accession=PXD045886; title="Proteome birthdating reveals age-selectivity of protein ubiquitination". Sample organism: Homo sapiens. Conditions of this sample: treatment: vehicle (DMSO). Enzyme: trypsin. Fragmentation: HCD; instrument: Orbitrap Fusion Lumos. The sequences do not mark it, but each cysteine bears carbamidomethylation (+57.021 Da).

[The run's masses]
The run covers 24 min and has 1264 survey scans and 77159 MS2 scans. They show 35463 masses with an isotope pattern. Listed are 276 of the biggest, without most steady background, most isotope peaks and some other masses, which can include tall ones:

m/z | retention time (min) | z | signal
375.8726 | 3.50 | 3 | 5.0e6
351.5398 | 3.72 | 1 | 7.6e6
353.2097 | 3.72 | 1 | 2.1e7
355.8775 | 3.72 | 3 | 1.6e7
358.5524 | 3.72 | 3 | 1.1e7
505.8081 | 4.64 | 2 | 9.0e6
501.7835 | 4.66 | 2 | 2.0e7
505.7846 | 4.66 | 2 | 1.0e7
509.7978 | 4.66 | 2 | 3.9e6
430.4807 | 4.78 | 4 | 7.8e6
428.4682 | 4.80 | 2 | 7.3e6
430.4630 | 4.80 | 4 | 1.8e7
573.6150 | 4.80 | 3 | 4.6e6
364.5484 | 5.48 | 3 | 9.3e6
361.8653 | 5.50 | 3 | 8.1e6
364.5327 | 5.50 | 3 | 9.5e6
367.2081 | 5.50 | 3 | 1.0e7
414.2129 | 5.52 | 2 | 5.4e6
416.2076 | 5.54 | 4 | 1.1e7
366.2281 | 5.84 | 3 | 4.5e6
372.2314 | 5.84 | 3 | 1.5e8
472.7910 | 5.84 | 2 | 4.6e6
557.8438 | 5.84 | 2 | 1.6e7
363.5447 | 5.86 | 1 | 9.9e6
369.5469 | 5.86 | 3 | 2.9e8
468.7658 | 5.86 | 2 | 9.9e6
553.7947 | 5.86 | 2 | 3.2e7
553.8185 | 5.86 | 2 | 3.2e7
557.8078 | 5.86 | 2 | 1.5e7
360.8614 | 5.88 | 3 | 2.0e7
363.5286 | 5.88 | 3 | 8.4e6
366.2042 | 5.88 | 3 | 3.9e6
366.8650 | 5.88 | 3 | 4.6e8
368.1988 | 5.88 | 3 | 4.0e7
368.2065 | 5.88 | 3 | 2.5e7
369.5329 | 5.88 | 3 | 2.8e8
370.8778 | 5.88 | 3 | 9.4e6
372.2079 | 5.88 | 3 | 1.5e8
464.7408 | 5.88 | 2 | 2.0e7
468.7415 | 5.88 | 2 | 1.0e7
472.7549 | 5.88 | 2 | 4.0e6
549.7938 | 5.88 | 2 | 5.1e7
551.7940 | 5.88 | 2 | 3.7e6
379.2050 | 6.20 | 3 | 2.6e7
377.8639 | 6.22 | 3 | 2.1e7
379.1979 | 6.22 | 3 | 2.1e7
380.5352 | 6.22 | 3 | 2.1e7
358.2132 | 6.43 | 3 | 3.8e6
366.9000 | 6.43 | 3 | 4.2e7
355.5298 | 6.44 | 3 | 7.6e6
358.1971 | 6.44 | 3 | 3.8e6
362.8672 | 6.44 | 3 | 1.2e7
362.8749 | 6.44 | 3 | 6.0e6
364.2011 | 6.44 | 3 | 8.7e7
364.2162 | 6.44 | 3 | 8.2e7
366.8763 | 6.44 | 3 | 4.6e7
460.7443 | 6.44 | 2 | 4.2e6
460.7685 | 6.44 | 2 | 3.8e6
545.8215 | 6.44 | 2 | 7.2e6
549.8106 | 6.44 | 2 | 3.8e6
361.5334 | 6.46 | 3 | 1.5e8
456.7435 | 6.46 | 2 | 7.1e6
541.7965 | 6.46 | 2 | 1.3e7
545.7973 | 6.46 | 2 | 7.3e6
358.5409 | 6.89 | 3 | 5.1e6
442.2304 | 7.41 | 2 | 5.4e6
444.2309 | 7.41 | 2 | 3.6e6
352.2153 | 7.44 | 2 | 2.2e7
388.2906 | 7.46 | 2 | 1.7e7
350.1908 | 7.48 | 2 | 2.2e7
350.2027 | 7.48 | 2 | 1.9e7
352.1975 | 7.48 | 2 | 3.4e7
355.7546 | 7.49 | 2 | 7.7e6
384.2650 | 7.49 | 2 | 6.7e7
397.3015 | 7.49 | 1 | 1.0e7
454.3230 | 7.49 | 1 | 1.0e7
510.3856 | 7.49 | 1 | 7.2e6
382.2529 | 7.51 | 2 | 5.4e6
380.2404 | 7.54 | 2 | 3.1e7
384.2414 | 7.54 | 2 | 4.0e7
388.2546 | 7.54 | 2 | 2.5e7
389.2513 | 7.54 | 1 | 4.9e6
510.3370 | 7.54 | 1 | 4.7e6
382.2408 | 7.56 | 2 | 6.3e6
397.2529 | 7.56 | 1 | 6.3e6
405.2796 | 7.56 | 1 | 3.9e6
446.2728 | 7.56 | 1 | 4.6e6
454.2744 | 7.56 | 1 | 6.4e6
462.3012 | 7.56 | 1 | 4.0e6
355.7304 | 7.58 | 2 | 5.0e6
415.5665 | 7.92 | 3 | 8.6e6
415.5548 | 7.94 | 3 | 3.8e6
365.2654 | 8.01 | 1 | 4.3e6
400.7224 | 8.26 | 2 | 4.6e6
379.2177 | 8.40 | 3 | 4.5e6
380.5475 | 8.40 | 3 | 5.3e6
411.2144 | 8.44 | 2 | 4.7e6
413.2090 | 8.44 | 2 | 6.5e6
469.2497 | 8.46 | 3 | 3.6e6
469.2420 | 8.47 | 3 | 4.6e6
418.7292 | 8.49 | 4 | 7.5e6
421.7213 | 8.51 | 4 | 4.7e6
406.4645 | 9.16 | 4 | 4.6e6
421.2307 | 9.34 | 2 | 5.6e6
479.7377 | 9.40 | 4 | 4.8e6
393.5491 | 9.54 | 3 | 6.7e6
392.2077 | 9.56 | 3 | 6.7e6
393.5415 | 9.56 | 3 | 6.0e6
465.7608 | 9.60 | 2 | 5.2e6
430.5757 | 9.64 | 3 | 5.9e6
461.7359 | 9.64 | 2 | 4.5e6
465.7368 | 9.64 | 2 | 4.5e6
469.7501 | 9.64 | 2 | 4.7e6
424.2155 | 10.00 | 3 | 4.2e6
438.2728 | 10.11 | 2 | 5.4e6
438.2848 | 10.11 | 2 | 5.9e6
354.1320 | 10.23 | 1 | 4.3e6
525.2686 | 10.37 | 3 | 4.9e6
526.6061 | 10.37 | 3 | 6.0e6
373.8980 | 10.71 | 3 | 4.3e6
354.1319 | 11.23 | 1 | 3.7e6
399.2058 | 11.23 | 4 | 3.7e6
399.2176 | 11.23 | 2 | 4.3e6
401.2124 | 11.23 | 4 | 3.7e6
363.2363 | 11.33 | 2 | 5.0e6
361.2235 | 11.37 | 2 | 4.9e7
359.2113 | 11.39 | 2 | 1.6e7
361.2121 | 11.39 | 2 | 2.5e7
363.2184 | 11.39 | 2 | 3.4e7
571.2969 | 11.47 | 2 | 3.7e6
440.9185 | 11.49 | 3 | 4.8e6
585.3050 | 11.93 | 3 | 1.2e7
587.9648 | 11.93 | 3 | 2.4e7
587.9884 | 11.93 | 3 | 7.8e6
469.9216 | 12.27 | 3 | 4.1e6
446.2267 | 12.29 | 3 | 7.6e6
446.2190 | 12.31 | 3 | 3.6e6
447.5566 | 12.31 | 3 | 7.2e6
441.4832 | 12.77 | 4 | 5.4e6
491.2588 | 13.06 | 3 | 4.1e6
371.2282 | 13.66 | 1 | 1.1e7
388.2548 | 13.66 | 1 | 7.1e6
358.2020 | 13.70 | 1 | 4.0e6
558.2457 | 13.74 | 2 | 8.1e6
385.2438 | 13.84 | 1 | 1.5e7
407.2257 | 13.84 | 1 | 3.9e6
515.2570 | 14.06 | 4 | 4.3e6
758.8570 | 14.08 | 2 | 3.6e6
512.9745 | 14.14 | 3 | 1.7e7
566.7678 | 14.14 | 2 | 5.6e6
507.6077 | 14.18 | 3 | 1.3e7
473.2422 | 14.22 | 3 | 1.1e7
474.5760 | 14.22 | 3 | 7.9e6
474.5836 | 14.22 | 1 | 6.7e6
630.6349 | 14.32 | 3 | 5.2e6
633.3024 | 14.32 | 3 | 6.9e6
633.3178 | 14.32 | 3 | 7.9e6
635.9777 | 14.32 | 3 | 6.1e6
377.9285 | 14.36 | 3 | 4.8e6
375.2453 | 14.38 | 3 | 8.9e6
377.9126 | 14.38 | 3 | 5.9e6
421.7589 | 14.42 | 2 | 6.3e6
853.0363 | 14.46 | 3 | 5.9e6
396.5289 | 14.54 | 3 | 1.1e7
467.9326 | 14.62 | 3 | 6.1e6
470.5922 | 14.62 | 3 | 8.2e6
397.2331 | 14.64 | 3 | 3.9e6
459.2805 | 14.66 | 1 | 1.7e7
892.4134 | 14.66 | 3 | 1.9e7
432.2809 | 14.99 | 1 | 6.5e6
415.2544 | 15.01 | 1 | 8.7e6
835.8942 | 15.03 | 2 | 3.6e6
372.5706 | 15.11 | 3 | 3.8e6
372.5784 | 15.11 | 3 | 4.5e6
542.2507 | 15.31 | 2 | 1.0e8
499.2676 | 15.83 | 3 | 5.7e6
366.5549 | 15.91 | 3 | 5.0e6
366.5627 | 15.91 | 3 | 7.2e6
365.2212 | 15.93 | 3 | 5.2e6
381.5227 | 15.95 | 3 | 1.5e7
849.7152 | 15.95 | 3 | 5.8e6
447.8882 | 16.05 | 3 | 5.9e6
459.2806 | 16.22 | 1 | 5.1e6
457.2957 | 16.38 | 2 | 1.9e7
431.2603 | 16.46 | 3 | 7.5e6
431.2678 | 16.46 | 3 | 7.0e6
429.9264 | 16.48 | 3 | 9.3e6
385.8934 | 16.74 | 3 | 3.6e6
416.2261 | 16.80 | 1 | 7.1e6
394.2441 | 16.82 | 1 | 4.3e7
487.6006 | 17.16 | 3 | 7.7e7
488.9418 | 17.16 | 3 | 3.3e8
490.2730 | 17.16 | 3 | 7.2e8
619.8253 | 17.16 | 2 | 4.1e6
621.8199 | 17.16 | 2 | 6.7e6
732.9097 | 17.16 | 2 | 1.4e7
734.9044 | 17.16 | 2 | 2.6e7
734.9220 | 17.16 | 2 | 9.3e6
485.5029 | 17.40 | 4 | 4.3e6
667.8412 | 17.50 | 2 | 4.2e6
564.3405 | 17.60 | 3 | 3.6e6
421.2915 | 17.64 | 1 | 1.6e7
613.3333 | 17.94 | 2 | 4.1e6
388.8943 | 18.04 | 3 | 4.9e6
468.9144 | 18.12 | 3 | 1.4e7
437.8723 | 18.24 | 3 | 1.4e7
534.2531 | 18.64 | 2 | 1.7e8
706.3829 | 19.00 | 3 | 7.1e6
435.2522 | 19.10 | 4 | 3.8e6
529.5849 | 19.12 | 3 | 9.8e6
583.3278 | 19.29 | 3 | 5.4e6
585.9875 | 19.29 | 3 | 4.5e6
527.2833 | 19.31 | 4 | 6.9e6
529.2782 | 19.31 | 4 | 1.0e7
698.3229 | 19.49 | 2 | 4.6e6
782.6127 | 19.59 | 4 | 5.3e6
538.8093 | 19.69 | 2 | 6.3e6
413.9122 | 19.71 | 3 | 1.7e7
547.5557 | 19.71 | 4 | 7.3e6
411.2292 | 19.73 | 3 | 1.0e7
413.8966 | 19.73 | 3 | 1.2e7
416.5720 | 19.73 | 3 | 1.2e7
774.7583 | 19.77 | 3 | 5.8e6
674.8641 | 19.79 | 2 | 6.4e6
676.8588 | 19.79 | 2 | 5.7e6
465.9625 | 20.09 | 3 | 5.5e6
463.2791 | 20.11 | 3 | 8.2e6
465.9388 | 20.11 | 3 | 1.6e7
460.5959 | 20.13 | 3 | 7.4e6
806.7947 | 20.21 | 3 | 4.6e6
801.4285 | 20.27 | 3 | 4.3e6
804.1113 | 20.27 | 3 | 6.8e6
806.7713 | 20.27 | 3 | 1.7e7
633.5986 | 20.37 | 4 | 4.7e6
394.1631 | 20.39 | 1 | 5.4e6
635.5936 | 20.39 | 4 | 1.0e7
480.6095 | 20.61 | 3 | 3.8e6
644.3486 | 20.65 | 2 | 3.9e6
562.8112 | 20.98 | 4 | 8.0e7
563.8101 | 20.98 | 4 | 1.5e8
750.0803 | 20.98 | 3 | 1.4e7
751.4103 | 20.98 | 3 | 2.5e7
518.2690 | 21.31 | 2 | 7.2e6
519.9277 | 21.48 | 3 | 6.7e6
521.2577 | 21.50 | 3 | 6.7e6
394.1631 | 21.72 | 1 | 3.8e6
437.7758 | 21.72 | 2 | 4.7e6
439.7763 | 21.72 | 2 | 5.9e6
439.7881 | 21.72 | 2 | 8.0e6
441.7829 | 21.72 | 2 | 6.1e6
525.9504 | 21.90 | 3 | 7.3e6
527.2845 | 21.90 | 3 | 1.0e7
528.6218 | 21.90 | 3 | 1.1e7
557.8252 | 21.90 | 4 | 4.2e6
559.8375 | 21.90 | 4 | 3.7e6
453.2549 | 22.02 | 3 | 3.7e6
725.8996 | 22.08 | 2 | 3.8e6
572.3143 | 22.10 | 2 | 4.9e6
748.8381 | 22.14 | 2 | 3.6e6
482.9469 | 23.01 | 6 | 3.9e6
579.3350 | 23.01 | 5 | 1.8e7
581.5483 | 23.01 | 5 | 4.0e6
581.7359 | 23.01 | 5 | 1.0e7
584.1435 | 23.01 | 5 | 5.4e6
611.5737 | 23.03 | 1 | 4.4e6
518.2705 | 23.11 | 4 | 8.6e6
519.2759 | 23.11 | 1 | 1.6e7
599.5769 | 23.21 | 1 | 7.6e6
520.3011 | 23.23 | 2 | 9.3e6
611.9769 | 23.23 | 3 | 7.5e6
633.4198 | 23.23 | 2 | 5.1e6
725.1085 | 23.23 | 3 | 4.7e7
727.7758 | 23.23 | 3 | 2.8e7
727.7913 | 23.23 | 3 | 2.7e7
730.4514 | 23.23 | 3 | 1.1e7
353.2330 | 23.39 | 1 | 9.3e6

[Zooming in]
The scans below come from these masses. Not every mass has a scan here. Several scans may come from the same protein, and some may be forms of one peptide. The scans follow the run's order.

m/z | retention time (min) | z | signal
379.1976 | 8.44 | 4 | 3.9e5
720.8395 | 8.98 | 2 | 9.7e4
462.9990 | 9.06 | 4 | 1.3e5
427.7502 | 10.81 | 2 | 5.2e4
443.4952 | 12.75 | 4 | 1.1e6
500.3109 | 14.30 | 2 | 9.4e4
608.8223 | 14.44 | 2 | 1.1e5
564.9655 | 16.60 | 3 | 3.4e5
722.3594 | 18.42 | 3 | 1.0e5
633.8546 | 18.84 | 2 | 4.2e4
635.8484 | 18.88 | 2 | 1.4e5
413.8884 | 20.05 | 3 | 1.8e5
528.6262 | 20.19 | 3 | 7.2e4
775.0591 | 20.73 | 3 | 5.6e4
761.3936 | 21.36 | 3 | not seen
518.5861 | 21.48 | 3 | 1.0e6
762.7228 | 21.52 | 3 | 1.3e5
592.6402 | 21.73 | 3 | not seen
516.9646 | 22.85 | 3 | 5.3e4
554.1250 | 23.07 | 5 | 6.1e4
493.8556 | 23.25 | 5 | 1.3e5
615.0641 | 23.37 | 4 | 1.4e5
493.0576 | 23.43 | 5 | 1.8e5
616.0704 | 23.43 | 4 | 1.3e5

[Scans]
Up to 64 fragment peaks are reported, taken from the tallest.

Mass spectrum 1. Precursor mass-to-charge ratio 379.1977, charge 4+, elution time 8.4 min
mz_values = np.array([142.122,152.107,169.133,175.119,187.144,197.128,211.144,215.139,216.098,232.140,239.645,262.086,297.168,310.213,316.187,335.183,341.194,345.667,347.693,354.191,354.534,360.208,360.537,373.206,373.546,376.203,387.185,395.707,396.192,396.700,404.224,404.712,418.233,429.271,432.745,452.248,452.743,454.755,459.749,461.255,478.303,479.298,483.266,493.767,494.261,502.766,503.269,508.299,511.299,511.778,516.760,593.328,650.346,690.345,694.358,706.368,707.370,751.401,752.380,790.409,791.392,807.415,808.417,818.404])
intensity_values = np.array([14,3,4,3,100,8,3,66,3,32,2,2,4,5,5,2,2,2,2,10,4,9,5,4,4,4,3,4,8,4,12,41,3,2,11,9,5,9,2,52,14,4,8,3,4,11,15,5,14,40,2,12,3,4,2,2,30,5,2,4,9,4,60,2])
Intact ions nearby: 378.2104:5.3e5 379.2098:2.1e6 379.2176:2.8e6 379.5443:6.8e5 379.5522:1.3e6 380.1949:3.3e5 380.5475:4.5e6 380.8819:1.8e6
Matched peaks: -
Interpretation: no confident match

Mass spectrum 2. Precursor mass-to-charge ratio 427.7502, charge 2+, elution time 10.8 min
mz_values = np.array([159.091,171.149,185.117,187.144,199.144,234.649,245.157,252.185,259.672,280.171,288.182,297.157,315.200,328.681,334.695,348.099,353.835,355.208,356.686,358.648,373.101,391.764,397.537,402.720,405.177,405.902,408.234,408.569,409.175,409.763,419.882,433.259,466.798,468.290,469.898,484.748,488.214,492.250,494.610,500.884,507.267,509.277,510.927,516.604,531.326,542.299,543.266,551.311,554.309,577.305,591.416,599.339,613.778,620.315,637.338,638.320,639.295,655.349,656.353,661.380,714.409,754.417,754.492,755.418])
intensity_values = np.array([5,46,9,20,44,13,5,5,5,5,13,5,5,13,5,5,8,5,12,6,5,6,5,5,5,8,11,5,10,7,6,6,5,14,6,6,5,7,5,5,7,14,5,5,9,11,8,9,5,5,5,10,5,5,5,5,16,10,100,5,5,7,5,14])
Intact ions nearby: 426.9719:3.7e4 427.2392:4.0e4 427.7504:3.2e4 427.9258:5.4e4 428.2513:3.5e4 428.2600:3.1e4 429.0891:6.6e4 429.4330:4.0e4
Matched peaks:
656.353 y5
171.149 a2
199.144 b2
755.418 y6
328.681 y5(2+)
252.185 y2
405.177 internal FEQ
Interpretation: VVFEQTK(+4) (probable, 90%)

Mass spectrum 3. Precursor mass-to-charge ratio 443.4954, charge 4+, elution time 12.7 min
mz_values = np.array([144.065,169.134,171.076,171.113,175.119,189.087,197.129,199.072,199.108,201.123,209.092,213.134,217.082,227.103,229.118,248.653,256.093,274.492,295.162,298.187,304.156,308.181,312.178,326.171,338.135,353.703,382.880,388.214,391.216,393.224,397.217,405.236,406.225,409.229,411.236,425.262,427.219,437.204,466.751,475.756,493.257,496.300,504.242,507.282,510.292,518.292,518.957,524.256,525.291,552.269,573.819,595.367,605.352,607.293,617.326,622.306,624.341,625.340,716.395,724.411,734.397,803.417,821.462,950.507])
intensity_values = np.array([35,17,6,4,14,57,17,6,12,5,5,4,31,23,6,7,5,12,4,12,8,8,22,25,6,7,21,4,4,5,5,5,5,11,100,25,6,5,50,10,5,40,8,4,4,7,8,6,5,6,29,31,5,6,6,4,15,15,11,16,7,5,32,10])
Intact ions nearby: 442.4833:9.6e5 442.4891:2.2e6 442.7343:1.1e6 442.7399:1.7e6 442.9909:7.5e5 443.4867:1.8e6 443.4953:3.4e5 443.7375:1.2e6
Matched peaks: -
Interpretation: none found

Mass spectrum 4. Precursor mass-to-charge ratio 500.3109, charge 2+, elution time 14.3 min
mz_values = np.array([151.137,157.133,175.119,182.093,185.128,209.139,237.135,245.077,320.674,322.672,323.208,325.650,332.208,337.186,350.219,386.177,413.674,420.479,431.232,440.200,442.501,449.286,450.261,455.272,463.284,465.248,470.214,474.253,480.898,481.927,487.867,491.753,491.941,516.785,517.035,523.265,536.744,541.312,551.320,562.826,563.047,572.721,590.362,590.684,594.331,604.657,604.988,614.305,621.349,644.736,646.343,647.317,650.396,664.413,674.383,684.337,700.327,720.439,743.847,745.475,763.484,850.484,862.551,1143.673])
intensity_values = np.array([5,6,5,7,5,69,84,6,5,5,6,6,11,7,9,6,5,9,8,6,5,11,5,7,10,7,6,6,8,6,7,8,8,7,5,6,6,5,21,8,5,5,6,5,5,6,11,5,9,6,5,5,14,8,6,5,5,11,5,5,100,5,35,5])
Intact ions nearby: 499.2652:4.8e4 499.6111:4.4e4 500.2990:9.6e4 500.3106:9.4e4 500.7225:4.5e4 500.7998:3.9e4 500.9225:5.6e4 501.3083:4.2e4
Matched peaks:
763.484 y7
237.135 b2
209.139 a2
862.551 y8
650.396 y6
449.286 b4
332.208 b6(2+)
720.439 b7
350.219 b3
323.208 b6-18(2+)
745.475 y7-18
151.137 y1
Interpretation: HVLVTLGEK(+4) (secure, 99%)

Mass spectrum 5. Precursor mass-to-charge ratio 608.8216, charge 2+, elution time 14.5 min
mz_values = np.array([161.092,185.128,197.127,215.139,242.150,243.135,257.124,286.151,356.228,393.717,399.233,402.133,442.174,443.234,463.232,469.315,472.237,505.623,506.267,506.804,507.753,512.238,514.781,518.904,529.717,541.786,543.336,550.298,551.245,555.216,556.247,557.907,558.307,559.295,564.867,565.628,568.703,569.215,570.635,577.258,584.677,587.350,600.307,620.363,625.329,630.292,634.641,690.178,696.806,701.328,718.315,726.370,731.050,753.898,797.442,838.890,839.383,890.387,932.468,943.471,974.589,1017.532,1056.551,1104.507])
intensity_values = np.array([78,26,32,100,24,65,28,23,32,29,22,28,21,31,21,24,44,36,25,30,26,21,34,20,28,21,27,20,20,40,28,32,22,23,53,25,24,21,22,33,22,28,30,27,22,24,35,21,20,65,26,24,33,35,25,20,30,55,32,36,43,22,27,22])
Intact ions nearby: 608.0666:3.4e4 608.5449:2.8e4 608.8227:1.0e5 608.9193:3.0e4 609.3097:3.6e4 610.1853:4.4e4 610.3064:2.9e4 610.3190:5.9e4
Matched peaks:
215.139 a2
161.092 y2
243.135 b2
701.328 b6
472.237 b7(2+)
943.471 b7
600.307 p-17(2+)
587.350 y5
1056.551 b8
630.292 b5
558.307 internal MAK(gg)I
463.232 b7-18(2+)
Interpretation: LEQQMAK(gg)IAA (secure, 99%)

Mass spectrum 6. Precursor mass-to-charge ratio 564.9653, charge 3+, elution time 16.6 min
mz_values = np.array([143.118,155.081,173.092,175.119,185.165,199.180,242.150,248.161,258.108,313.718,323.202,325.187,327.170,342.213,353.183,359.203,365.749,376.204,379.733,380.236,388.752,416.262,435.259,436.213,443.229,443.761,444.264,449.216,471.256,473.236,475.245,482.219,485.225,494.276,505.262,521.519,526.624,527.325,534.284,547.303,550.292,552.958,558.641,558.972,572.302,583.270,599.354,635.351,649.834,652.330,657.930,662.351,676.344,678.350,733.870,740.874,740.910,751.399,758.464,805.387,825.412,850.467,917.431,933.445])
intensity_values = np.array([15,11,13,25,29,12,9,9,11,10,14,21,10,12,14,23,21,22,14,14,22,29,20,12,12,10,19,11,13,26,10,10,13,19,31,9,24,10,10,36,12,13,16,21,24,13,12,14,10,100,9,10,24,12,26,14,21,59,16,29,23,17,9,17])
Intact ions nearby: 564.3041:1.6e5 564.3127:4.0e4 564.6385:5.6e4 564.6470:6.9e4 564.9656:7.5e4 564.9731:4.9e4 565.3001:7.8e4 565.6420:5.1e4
Matched peaks:
652.330 y5
751.399 y6
505.262 y4
473.236 internal TEK(gg)
572.302 internal TEK(gg)V
825.412 b7-18
376.204 y6(2+)
850.467 y7
353.183 b4-18
471.256 internal EK(gg)V
173.092 a2
583.270 b6-18
258.108 b3
248.161 y2
242.150 internal AGI
Interpretation: EAGITEK(gg)VVFEQTK (probable, 90%)

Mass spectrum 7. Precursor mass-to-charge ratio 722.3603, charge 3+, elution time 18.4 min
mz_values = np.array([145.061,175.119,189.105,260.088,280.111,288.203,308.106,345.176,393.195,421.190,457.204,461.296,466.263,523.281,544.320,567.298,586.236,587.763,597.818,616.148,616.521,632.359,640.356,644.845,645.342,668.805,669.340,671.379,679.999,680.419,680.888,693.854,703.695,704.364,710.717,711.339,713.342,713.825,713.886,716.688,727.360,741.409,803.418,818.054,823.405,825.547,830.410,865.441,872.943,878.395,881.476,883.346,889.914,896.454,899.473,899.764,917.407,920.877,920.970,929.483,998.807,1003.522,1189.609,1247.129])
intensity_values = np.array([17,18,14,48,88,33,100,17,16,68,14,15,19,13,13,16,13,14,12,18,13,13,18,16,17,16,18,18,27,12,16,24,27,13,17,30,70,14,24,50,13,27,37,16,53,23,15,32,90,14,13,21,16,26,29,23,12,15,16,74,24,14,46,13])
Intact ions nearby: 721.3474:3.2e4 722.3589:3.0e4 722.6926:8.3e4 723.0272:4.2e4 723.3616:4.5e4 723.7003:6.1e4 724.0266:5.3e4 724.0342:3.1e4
Matched peaks:
308.106 b2
872.943 y15(2+)
280.111 a2
929.483 y16(2+)
421.190 b3
823.405 y14(2+)
716.688 p-17(3+)
1189.609 y9
803.418 y6
288.203 y2
175.119 y1
145.061 internal GS
645.342 y10(2+) isotope
393.195 a3
644.845 y10(2+)
920.970 y16-17(2+)
523.281 y7(2+)
544.320 y4
Interpretation: CFIVGADNVGSK(gg)QMQQIR (secure, 99%)

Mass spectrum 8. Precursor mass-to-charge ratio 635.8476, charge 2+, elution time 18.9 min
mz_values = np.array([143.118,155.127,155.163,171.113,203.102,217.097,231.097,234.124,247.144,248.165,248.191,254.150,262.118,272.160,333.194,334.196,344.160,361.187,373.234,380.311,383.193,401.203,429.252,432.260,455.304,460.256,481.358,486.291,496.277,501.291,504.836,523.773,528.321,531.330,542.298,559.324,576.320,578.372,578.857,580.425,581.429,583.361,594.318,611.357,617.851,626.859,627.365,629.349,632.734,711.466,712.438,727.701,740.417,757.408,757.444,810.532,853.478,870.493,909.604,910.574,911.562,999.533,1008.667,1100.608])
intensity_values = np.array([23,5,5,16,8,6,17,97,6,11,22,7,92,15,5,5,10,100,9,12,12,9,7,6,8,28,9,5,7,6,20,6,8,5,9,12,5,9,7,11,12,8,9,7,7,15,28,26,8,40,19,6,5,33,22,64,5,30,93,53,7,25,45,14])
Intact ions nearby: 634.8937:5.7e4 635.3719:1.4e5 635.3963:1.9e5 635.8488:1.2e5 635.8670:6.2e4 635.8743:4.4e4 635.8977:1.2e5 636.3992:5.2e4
Matched peaks:
757.408 y6
870.493 y7
629.349 y5
999.533 y8
143.118 a2
171.113 b2
272.160 b3
383.193 b4-18
373.234 y3
401.203 b4
254.150 b3-18
496.277 b5-18
501.291 y4
155.127 y1
Interpretation: GLTELQQQFAK(+8) (secure, 99%)

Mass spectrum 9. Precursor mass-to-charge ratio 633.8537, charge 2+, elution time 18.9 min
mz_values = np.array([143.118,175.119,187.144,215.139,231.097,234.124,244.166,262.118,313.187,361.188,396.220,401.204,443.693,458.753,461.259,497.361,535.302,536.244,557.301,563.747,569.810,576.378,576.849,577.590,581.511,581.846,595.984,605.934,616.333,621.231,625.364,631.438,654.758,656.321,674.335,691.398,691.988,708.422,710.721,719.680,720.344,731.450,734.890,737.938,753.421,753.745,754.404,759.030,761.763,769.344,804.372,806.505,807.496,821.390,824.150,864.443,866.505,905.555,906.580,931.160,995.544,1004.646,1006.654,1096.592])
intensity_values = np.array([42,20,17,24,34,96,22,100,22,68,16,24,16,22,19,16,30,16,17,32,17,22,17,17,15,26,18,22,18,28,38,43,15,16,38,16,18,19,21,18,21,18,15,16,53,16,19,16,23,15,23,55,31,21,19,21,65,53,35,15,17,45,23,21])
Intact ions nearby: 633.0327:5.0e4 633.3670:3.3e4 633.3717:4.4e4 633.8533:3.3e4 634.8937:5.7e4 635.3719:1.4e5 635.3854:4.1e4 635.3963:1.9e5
Compared with scan 8, this peptide measures about 3.99 Da lighter. Shared peaks include that scan's b4. Moved by the same mass: that scan's y5 to 625.364, y6 to 753.421, y7 to 866.505, y8 to 995.544.
Matched peaks:
866.505 y7
753.421 y6
143.118 a2
625.364 y5
401.204 b4
313.187 y5(2+)
244.166 a3
1096.592 y9
995.544 y8
Interpretation: GLTELQQQFAK(+4) (secure, 98%)

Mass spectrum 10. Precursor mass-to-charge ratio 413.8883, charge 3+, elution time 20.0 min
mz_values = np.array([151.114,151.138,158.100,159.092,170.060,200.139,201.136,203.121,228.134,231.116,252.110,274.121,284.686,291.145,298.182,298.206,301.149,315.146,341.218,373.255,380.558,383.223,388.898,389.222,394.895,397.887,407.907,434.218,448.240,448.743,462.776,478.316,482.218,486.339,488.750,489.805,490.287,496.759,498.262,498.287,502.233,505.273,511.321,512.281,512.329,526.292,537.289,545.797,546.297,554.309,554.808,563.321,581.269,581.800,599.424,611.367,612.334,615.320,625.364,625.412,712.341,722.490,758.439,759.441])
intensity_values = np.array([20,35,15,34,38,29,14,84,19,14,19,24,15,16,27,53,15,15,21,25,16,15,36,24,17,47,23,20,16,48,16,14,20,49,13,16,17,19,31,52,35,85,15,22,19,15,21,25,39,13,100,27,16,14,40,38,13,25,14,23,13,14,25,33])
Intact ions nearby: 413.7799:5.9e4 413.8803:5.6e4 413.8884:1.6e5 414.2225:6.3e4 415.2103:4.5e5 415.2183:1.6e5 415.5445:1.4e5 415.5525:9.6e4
Matched peaks:
554.808 y9(2+)
505.273 y8(2+)
203.121 a2
298.206 y2
498.287 y4
546.297 y9-17(2+)
611.367 y5
151.138 y1
758.439 y6
482.218 b4
496.759 y8-17(2+)
315.146 b5(2+)
231.116 b2
Interpretation: MVNHFIAEFK(+4) (secure, 99%)

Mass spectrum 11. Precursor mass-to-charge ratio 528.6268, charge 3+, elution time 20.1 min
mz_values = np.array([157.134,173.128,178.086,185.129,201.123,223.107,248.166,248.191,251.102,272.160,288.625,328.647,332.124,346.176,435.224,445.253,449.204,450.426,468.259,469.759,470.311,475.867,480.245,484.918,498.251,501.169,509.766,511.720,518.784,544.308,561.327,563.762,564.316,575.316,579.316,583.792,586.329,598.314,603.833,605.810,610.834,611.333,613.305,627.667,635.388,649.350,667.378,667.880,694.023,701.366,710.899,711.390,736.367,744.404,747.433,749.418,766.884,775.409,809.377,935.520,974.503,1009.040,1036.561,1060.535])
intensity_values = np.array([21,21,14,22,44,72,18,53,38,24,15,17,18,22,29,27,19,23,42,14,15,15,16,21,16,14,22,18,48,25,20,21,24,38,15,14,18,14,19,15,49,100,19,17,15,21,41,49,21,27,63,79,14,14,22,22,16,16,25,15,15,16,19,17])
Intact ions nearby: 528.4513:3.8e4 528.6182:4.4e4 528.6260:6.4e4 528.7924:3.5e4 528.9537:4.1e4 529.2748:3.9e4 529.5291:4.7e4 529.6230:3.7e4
Matched peaks:
223.107 a2
710.899 y13(2+)
248.191 y2
610.834 y11(2+)
667.880 y12(2+) isotope
518.784 y9(2+)
468.259 y8(2+)
667.378 y12(2+)
251.102 b2
575.316 y10(2+)
435.224 b4
272.160 internal SIA
346.176 b3-18
649.350 b6
1036.561 y9
635.388 y5
935.520 y8
Interpretation: YSIAITWGGHHIPK(+4) (secure, 99%)

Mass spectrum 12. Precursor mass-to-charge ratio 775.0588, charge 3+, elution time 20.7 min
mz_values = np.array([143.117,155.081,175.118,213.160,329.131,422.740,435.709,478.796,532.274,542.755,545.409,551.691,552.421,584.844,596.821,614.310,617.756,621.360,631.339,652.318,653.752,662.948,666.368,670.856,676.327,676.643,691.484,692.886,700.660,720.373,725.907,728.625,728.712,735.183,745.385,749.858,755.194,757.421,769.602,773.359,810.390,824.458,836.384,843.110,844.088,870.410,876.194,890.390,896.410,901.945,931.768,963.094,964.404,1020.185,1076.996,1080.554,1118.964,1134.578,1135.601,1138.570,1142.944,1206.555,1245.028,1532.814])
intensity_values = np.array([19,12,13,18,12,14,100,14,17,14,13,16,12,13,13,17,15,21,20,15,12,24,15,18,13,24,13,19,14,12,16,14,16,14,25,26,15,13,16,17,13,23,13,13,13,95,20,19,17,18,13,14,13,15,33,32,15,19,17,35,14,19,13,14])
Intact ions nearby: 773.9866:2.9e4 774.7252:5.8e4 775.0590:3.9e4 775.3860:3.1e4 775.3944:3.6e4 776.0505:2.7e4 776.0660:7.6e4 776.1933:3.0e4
Matched peaks:
435.709 y7(2+)
870.410 y7
1080.554 y9
745.385 b6
631.339 b5
773.359 y6
614.310 b5-17
175.118 y1
Interpretation: SK(gg)TSLNPNDLGPLPPGWEER with an M+2 precursor (probable, 90%)

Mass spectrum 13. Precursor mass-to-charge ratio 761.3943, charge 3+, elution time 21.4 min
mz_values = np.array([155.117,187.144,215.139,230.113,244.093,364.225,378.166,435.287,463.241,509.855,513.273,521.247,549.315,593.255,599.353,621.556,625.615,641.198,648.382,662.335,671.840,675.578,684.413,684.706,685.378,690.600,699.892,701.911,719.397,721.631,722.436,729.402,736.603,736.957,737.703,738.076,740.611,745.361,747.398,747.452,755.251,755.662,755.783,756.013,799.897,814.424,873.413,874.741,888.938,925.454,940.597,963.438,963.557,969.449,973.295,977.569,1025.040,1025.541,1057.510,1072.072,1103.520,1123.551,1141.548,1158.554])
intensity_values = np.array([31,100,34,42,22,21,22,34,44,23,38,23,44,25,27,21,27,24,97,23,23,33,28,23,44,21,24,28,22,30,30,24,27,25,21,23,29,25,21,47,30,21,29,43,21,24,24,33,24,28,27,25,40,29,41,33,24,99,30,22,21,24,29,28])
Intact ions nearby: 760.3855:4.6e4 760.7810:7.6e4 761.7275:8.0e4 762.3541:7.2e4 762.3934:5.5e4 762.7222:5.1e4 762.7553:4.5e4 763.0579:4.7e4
Matched peaks:
1025.541 b10
648.382 b7
747.452 b8
685.378 y6
549.315 b6
513.273 b10(2+)
435.287 y4
1057.510 y9
1158.554 y10
925.454 y8-17
814.424 y7
378.166 internal VYD
Interpretation: GAHGIIVVYDVTDQESYANVK(+4) (probable, 90%)

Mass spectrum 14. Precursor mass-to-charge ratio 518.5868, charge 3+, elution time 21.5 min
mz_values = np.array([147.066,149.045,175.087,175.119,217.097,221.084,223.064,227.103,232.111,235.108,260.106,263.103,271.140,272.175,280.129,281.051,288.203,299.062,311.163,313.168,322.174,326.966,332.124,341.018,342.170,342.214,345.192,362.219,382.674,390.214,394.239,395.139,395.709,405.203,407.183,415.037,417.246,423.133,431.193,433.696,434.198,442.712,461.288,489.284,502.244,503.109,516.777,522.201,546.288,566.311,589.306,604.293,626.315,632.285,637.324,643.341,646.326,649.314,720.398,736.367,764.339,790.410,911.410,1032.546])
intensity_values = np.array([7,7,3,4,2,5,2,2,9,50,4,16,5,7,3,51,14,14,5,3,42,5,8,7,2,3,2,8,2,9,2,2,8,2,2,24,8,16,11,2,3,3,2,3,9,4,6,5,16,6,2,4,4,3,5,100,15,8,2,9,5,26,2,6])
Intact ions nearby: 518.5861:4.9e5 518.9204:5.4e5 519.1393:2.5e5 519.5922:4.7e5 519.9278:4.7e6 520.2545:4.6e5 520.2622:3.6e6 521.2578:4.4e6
Matched peaks:
643.341 y5
235.108 a2
322.174 y5(2+)
790.410 y6
423.133 b3
263.103 b2
546.288 y4
646.326 y9(2+)
288.203 y2
232.111 internal CV-28
390.214 internal K(gg)F
502.244 internal CVK(gg)
395.709 y6(2+)
649.314 internal FCVK(gg)
417.246 y3
362.219 internal K(gg)F-28
516.777 y7(2+)
566.311 y8(2+)
1032.546 y7
522.201 b4
637.324 y9-18(2+)
764.339 b5
260.106 internal CV
175.119 y1
626.315 y5-17
313.168 y5-18(2+)
342.214 internal VK(gg)
489.284 internal VK(gg)F
395.139 a3
227.103 internal PE
911.410 b6
382.674 b5(2+)
Interpretation: DFCVK(gg)FPEEIR (secure, 99%)

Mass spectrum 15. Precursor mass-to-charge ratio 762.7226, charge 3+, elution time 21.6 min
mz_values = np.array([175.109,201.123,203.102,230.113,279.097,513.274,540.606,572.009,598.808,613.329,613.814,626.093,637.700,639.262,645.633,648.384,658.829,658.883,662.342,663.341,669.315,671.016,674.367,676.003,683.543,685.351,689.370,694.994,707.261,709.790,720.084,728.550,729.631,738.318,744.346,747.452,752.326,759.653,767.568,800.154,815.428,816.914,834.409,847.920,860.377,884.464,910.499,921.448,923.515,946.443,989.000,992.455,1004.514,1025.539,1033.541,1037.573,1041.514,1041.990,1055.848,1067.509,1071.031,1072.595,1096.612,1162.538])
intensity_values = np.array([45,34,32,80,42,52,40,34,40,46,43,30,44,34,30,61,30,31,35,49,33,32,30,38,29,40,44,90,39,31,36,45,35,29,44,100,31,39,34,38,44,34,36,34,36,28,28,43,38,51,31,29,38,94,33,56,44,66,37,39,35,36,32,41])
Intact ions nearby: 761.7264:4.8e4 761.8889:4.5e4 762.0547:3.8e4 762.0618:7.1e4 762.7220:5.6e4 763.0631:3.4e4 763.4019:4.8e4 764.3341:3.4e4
Relative to scan 13, the neutral mass is about 3.98 Da heavier. The peaks in common include that scan's b7, b8, b10 and b10(2+). Shifted by that mass: that scan's y6 to 689.370, y10 to 1162.538.
Matched peaks:
747.452 b8
1025.539 b10
648.384 b7
513.274 b10(2+)
613.329 b12(2+)
689.370 y6
1162.538 y10
834.409 b16-17(2+)
1071.031 y19-17(2+)
910.499 b9
Interpretation: GAHGIIVVYDVTDQESYANVK(+8) (favoured, 70%); alternatively anything else (outside chance, 30%)

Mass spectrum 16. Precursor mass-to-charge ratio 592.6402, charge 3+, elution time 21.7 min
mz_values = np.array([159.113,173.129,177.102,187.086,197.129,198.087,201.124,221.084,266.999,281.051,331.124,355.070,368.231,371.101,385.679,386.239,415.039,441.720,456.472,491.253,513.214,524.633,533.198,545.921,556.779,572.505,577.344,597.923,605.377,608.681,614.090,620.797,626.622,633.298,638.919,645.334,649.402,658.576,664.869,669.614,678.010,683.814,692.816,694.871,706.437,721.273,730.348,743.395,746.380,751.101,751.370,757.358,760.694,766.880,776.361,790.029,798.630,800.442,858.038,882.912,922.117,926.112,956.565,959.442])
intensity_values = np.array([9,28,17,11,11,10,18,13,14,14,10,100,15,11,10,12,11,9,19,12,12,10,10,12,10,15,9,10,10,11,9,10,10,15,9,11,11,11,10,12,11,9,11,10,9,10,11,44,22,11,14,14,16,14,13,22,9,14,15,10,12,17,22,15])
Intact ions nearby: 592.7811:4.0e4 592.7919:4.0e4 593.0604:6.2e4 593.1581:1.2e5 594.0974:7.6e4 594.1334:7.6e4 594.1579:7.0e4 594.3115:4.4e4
Matched peaks: -
Interpretation: unassigned

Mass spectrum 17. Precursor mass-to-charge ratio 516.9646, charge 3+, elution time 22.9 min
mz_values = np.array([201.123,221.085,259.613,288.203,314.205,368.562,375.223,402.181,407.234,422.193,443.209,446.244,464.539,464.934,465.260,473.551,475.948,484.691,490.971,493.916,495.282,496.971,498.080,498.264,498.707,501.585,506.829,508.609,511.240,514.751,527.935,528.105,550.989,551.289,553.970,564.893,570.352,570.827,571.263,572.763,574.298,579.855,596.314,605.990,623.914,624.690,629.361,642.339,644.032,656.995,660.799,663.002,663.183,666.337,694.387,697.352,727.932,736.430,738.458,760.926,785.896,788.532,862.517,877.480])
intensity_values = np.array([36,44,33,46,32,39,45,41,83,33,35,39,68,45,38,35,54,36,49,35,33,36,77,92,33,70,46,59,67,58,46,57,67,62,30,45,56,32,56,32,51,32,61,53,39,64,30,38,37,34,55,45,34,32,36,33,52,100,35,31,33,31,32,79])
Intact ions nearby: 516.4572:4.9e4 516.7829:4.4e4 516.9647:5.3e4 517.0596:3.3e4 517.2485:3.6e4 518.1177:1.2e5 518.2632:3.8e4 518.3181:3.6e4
Matched peaks: -
Interpretation: none found

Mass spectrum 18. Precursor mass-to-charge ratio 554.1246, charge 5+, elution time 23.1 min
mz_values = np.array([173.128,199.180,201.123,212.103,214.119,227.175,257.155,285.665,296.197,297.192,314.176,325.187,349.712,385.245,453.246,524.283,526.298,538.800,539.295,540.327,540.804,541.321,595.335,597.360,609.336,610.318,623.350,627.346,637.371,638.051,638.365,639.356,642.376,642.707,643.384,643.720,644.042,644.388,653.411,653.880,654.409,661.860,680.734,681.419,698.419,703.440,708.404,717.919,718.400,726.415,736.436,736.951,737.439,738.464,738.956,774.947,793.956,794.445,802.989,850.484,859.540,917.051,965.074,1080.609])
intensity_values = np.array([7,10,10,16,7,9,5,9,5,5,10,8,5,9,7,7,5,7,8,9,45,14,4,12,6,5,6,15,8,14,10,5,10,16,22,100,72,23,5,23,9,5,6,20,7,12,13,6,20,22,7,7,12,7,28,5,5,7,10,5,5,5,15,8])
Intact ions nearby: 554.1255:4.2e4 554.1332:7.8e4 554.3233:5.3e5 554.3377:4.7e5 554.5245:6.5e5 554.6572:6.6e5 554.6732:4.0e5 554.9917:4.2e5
Matched peaks: -
Interpretation: no confident match

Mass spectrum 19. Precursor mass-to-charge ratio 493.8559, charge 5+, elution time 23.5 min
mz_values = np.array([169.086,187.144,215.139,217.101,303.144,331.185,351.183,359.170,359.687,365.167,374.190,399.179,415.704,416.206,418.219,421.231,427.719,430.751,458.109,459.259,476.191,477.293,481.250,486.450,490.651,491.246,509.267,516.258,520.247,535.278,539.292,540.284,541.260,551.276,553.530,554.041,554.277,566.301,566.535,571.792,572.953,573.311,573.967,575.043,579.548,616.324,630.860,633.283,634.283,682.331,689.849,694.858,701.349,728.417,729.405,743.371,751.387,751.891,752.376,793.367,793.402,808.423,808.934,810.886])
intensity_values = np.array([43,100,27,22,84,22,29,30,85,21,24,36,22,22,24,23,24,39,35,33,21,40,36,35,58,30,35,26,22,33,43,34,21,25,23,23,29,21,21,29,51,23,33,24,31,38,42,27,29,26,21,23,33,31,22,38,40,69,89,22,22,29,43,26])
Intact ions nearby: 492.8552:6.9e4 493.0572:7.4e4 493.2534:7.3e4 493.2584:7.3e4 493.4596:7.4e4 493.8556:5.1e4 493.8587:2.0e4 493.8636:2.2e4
Matched peaks: -
Interpretation: none found

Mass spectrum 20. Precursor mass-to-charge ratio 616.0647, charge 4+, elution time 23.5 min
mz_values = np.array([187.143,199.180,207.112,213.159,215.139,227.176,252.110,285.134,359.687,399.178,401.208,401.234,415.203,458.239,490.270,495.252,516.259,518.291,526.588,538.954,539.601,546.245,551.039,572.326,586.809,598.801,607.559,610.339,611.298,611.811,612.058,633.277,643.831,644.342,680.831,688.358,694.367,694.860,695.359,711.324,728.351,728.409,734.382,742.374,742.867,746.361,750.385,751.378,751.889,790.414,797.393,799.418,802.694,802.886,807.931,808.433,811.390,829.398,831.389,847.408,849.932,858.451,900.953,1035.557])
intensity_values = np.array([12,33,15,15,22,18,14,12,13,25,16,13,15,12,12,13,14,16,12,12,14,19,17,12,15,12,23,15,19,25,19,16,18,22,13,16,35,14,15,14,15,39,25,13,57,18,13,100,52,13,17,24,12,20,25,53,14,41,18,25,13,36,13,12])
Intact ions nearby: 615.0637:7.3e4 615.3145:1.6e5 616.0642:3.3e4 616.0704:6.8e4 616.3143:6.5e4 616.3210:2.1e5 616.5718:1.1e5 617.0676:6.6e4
Matched peaks:
751.378 y13(2+)
742.867 y13-17(2+)
829.398 b7-18
728.409 y6
858.451 y15(2+)
694.367 y12(2+)
199.180 internal IL-28
611.811 p-17(4+)
847.408 b7
399.178 b3
807.931 y14(2+)
799.418 y14-17(2+)
215.139 internal LT
546.245 b4
612.058 p-17(4+) isotope
746.361 b6
227.176 internal IL
643.831 y11(2+)
688.358 y18(3+)
518.291 y9(2+)
633.277 b5
610.339 y16(3+)
213.159 internal LV
415.203 b7-18(2+)
728.351 b6-18
252.110 internal NH
516.259 y4
401.234 y3
742.374 y13-18(2+)
849.932 y15-17(2+)
538.954 y14(3+)
187.143 internal LT-28
285.134 internal HF
Interpretation: FNHFSLTLNTNHGHILVDYSK(+4) (probable, 90%)

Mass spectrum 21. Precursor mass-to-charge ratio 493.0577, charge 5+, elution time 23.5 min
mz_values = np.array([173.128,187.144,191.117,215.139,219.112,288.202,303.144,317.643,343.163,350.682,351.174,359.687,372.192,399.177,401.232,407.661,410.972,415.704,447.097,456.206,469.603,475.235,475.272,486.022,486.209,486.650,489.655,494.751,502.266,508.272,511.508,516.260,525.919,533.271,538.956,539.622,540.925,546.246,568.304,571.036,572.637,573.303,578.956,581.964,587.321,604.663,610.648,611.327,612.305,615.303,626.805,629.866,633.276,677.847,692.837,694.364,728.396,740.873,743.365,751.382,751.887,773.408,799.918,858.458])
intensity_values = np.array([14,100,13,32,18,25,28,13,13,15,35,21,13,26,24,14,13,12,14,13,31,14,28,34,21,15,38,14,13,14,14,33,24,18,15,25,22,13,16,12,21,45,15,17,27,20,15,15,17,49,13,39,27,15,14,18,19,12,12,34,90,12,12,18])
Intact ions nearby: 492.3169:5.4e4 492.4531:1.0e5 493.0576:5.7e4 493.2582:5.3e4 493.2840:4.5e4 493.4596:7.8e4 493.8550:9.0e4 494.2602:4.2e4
Same neutral mass as scan 20, in a different charge state and at about the same time. Shared peaks include scan 20's b4, b5, y3, y4, y12(2+), y13(2+), y14(3+) and y15(2+).
Matched peaks:
489.655 p-17(5+)
751.382 y13(2+)
516.260 y4
633.276 b5
399.177 b3
401.232 y3
540.925 b14(3+)
572.637 y15(3+)
858.458 y15(2+)
694.364 y12(2+)
538.956 y14(3+)
546.246 b4
Interpretation: FNHFSLTLNTNHGHILVDYSK(+4) (secure, 99%)

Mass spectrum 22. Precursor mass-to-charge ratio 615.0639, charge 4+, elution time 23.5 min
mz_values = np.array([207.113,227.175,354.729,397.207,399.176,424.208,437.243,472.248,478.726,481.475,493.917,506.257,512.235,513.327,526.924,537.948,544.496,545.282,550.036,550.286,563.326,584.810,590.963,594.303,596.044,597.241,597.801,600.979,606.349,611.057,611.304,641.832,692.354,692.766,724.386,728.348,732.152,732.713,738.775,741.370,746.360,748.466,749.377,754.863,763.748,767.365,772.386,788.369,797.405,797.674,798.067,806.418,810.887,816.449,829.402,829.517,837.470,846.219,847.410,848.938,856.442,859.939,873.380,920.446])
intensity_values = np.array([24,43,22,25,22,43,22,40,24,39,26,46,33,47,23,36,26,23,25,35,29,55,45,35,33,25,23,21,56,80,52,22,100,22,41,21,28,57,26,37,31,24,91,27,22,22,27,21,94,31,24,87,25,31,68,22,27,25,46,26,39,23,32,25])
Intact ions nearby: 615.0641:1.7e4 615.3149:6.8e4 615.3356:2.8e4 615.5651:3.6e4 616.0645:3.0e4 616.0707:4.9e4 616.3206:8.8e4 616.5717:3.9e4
Against scan 20, this peptide measures about 4.00 Da lighter. Recurring here: scan 20's b3, b6 and b7. Moved by the same mass, divided by the ion's charge: that scan's y11(2+) to 641.832, y12(2+) to 692.354, y13(2+) to 749.377, y15(2+) to 856.442.
Matched peaks:
692.354 y12(2+)
797.405 y14-17(2+)
749.377 y13(2+)
829.402 b7-18
732.713 y19(3+)
584.810 y10(2+)
611.304 y5
847.410 b7
424.208 b7(2+)
724.386 y6
856.442 y15(2+)
512.235 y4
746.360 b6
837.470 y7
397.207 y3
810.887 b14(2+)
641.832 y11(2+)
399.176 b3
728.348 b6-18
Interpretation: FNHFSLTLNTNHGHILVDYSK (secure, 99%)

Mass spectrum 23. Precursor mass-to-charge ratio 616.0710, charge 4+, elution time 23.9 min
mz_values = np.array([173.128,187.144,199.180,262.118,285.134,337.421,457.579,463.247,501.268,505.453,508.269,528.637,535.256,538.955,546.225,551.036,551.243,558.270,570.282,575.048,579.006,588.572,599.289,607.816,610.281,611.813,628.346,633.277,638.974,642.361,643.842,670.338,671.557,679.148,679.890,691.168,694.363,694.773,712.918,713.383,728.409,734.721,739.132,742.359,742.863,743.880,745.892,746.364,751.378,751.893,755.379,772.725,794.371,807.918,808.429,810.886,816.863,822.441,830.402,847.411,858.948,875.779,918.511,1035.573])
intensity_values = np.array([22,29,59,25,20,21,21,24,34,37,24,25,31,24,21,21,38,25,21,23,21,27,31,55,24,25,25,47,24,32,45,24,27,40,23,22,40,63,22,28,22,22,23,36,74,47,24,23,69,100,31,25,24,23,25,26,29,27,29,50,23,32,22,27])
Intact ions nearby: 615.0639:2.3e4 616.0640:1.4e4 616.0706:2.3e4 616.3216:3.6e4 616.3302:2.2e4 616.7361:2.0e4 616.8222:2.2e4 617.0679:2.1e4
Same neutral mass as scan 21, at another charge and at about the same time. Recurring here: scan 21's b5, y12(2+), y13(2+) and y14(3+).
Matched peaks:
742.863 y13-17(2+)
751.378 y13(2+)
847.411 b7
633.277 b5
643.842 y11(2+)
694.363 y12(2+)
742.359 b13(2+)
501.268 y13(3+)
1035.573 y9
810.886 b14(2+)
262.118 b2
611.813 p-17(4+)
463.247 y12(3+)
538.955 y14(3+)
746.364 b6
807.918 y14(2+)
728.409 y6
Interpretation: FNHFSLTLNTNHGHILVDYSK(+4) (secure, 99%)

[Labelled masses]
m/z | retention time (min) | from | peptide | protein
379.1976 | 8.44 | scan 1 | no label | -
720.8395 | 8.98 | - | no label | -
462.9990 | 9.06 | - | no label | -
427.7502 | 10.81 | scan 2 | VVFEQTK(+4) | TPI1
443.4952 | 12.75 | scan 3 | no label | -
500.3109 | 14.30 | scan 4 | HVLVTLGEK(+4) | MYL6
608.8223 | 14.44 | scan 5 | LEQQMAK(gg)IAA | CORO1C
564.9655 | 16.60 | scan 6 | EAGITEK(gg)VVFEQTK | TPI1
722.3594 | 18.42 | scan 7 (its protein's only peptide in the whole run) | CFIVGADNVGSK(gg)QMQQIR | RPLP0P6 (or a close relative) (rests on one peptide)
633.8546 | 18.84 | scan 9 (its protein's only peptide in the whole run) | GLTELQQQFAK(+4) | MTCL2 (rests on one peptide)
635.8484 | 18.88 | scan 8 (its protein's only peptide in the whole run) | GLTELQQQFAK(+8) | MTCL2 (rests on one peptide)
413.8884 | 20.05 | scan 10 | MVNHFIAEFK(+4) | HSPA8
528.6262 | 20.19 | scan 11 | YSIAITWGGHHIPK(+4) | FLNB
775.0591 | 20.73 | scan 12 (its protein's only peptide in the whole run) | SK(gg)TSLNPNDLGPLPPGWEER with an M+2 precursor | NEDD4L (rests on one peptide)
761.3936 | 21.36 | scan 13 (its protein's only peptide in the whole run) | GAHGIIVVYDVTDQESYANVK(+4) | RAB1B (rests on one peptide)
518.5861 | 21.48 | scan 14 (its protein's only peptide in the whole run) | DFCVK(gg)FPEEIR | ZFYVE28 (rests on one peptide)
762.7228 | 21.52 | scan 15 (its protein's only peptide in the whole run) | GAHGIIVVYDVTDQESYANVK(+8) (uncertain) | RAB1B, if the peptide is right (rests on one peptide)
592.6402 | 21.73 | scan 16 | no label | -
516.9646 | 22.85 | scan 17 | no label | -
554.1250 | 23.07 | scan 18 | no label | -
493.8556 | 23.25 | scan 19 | no label | -
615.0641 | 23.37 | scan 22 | FNHFSLTLNTNHGHILVDYSK | GPI
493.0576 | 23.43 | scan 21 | FNHFSLTLNTNHGHILVDYSK(+4) | GPI
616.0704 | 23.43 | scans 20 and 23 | FNHFSLTLNTNHGHILVDYSK(+4) | GPI

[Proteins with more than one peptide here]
- Scans 2 and 6: 2 peptides of Triosephosphate isomerase (TPI1, P60174). These scans cover residues 136-149 of its 249 residues.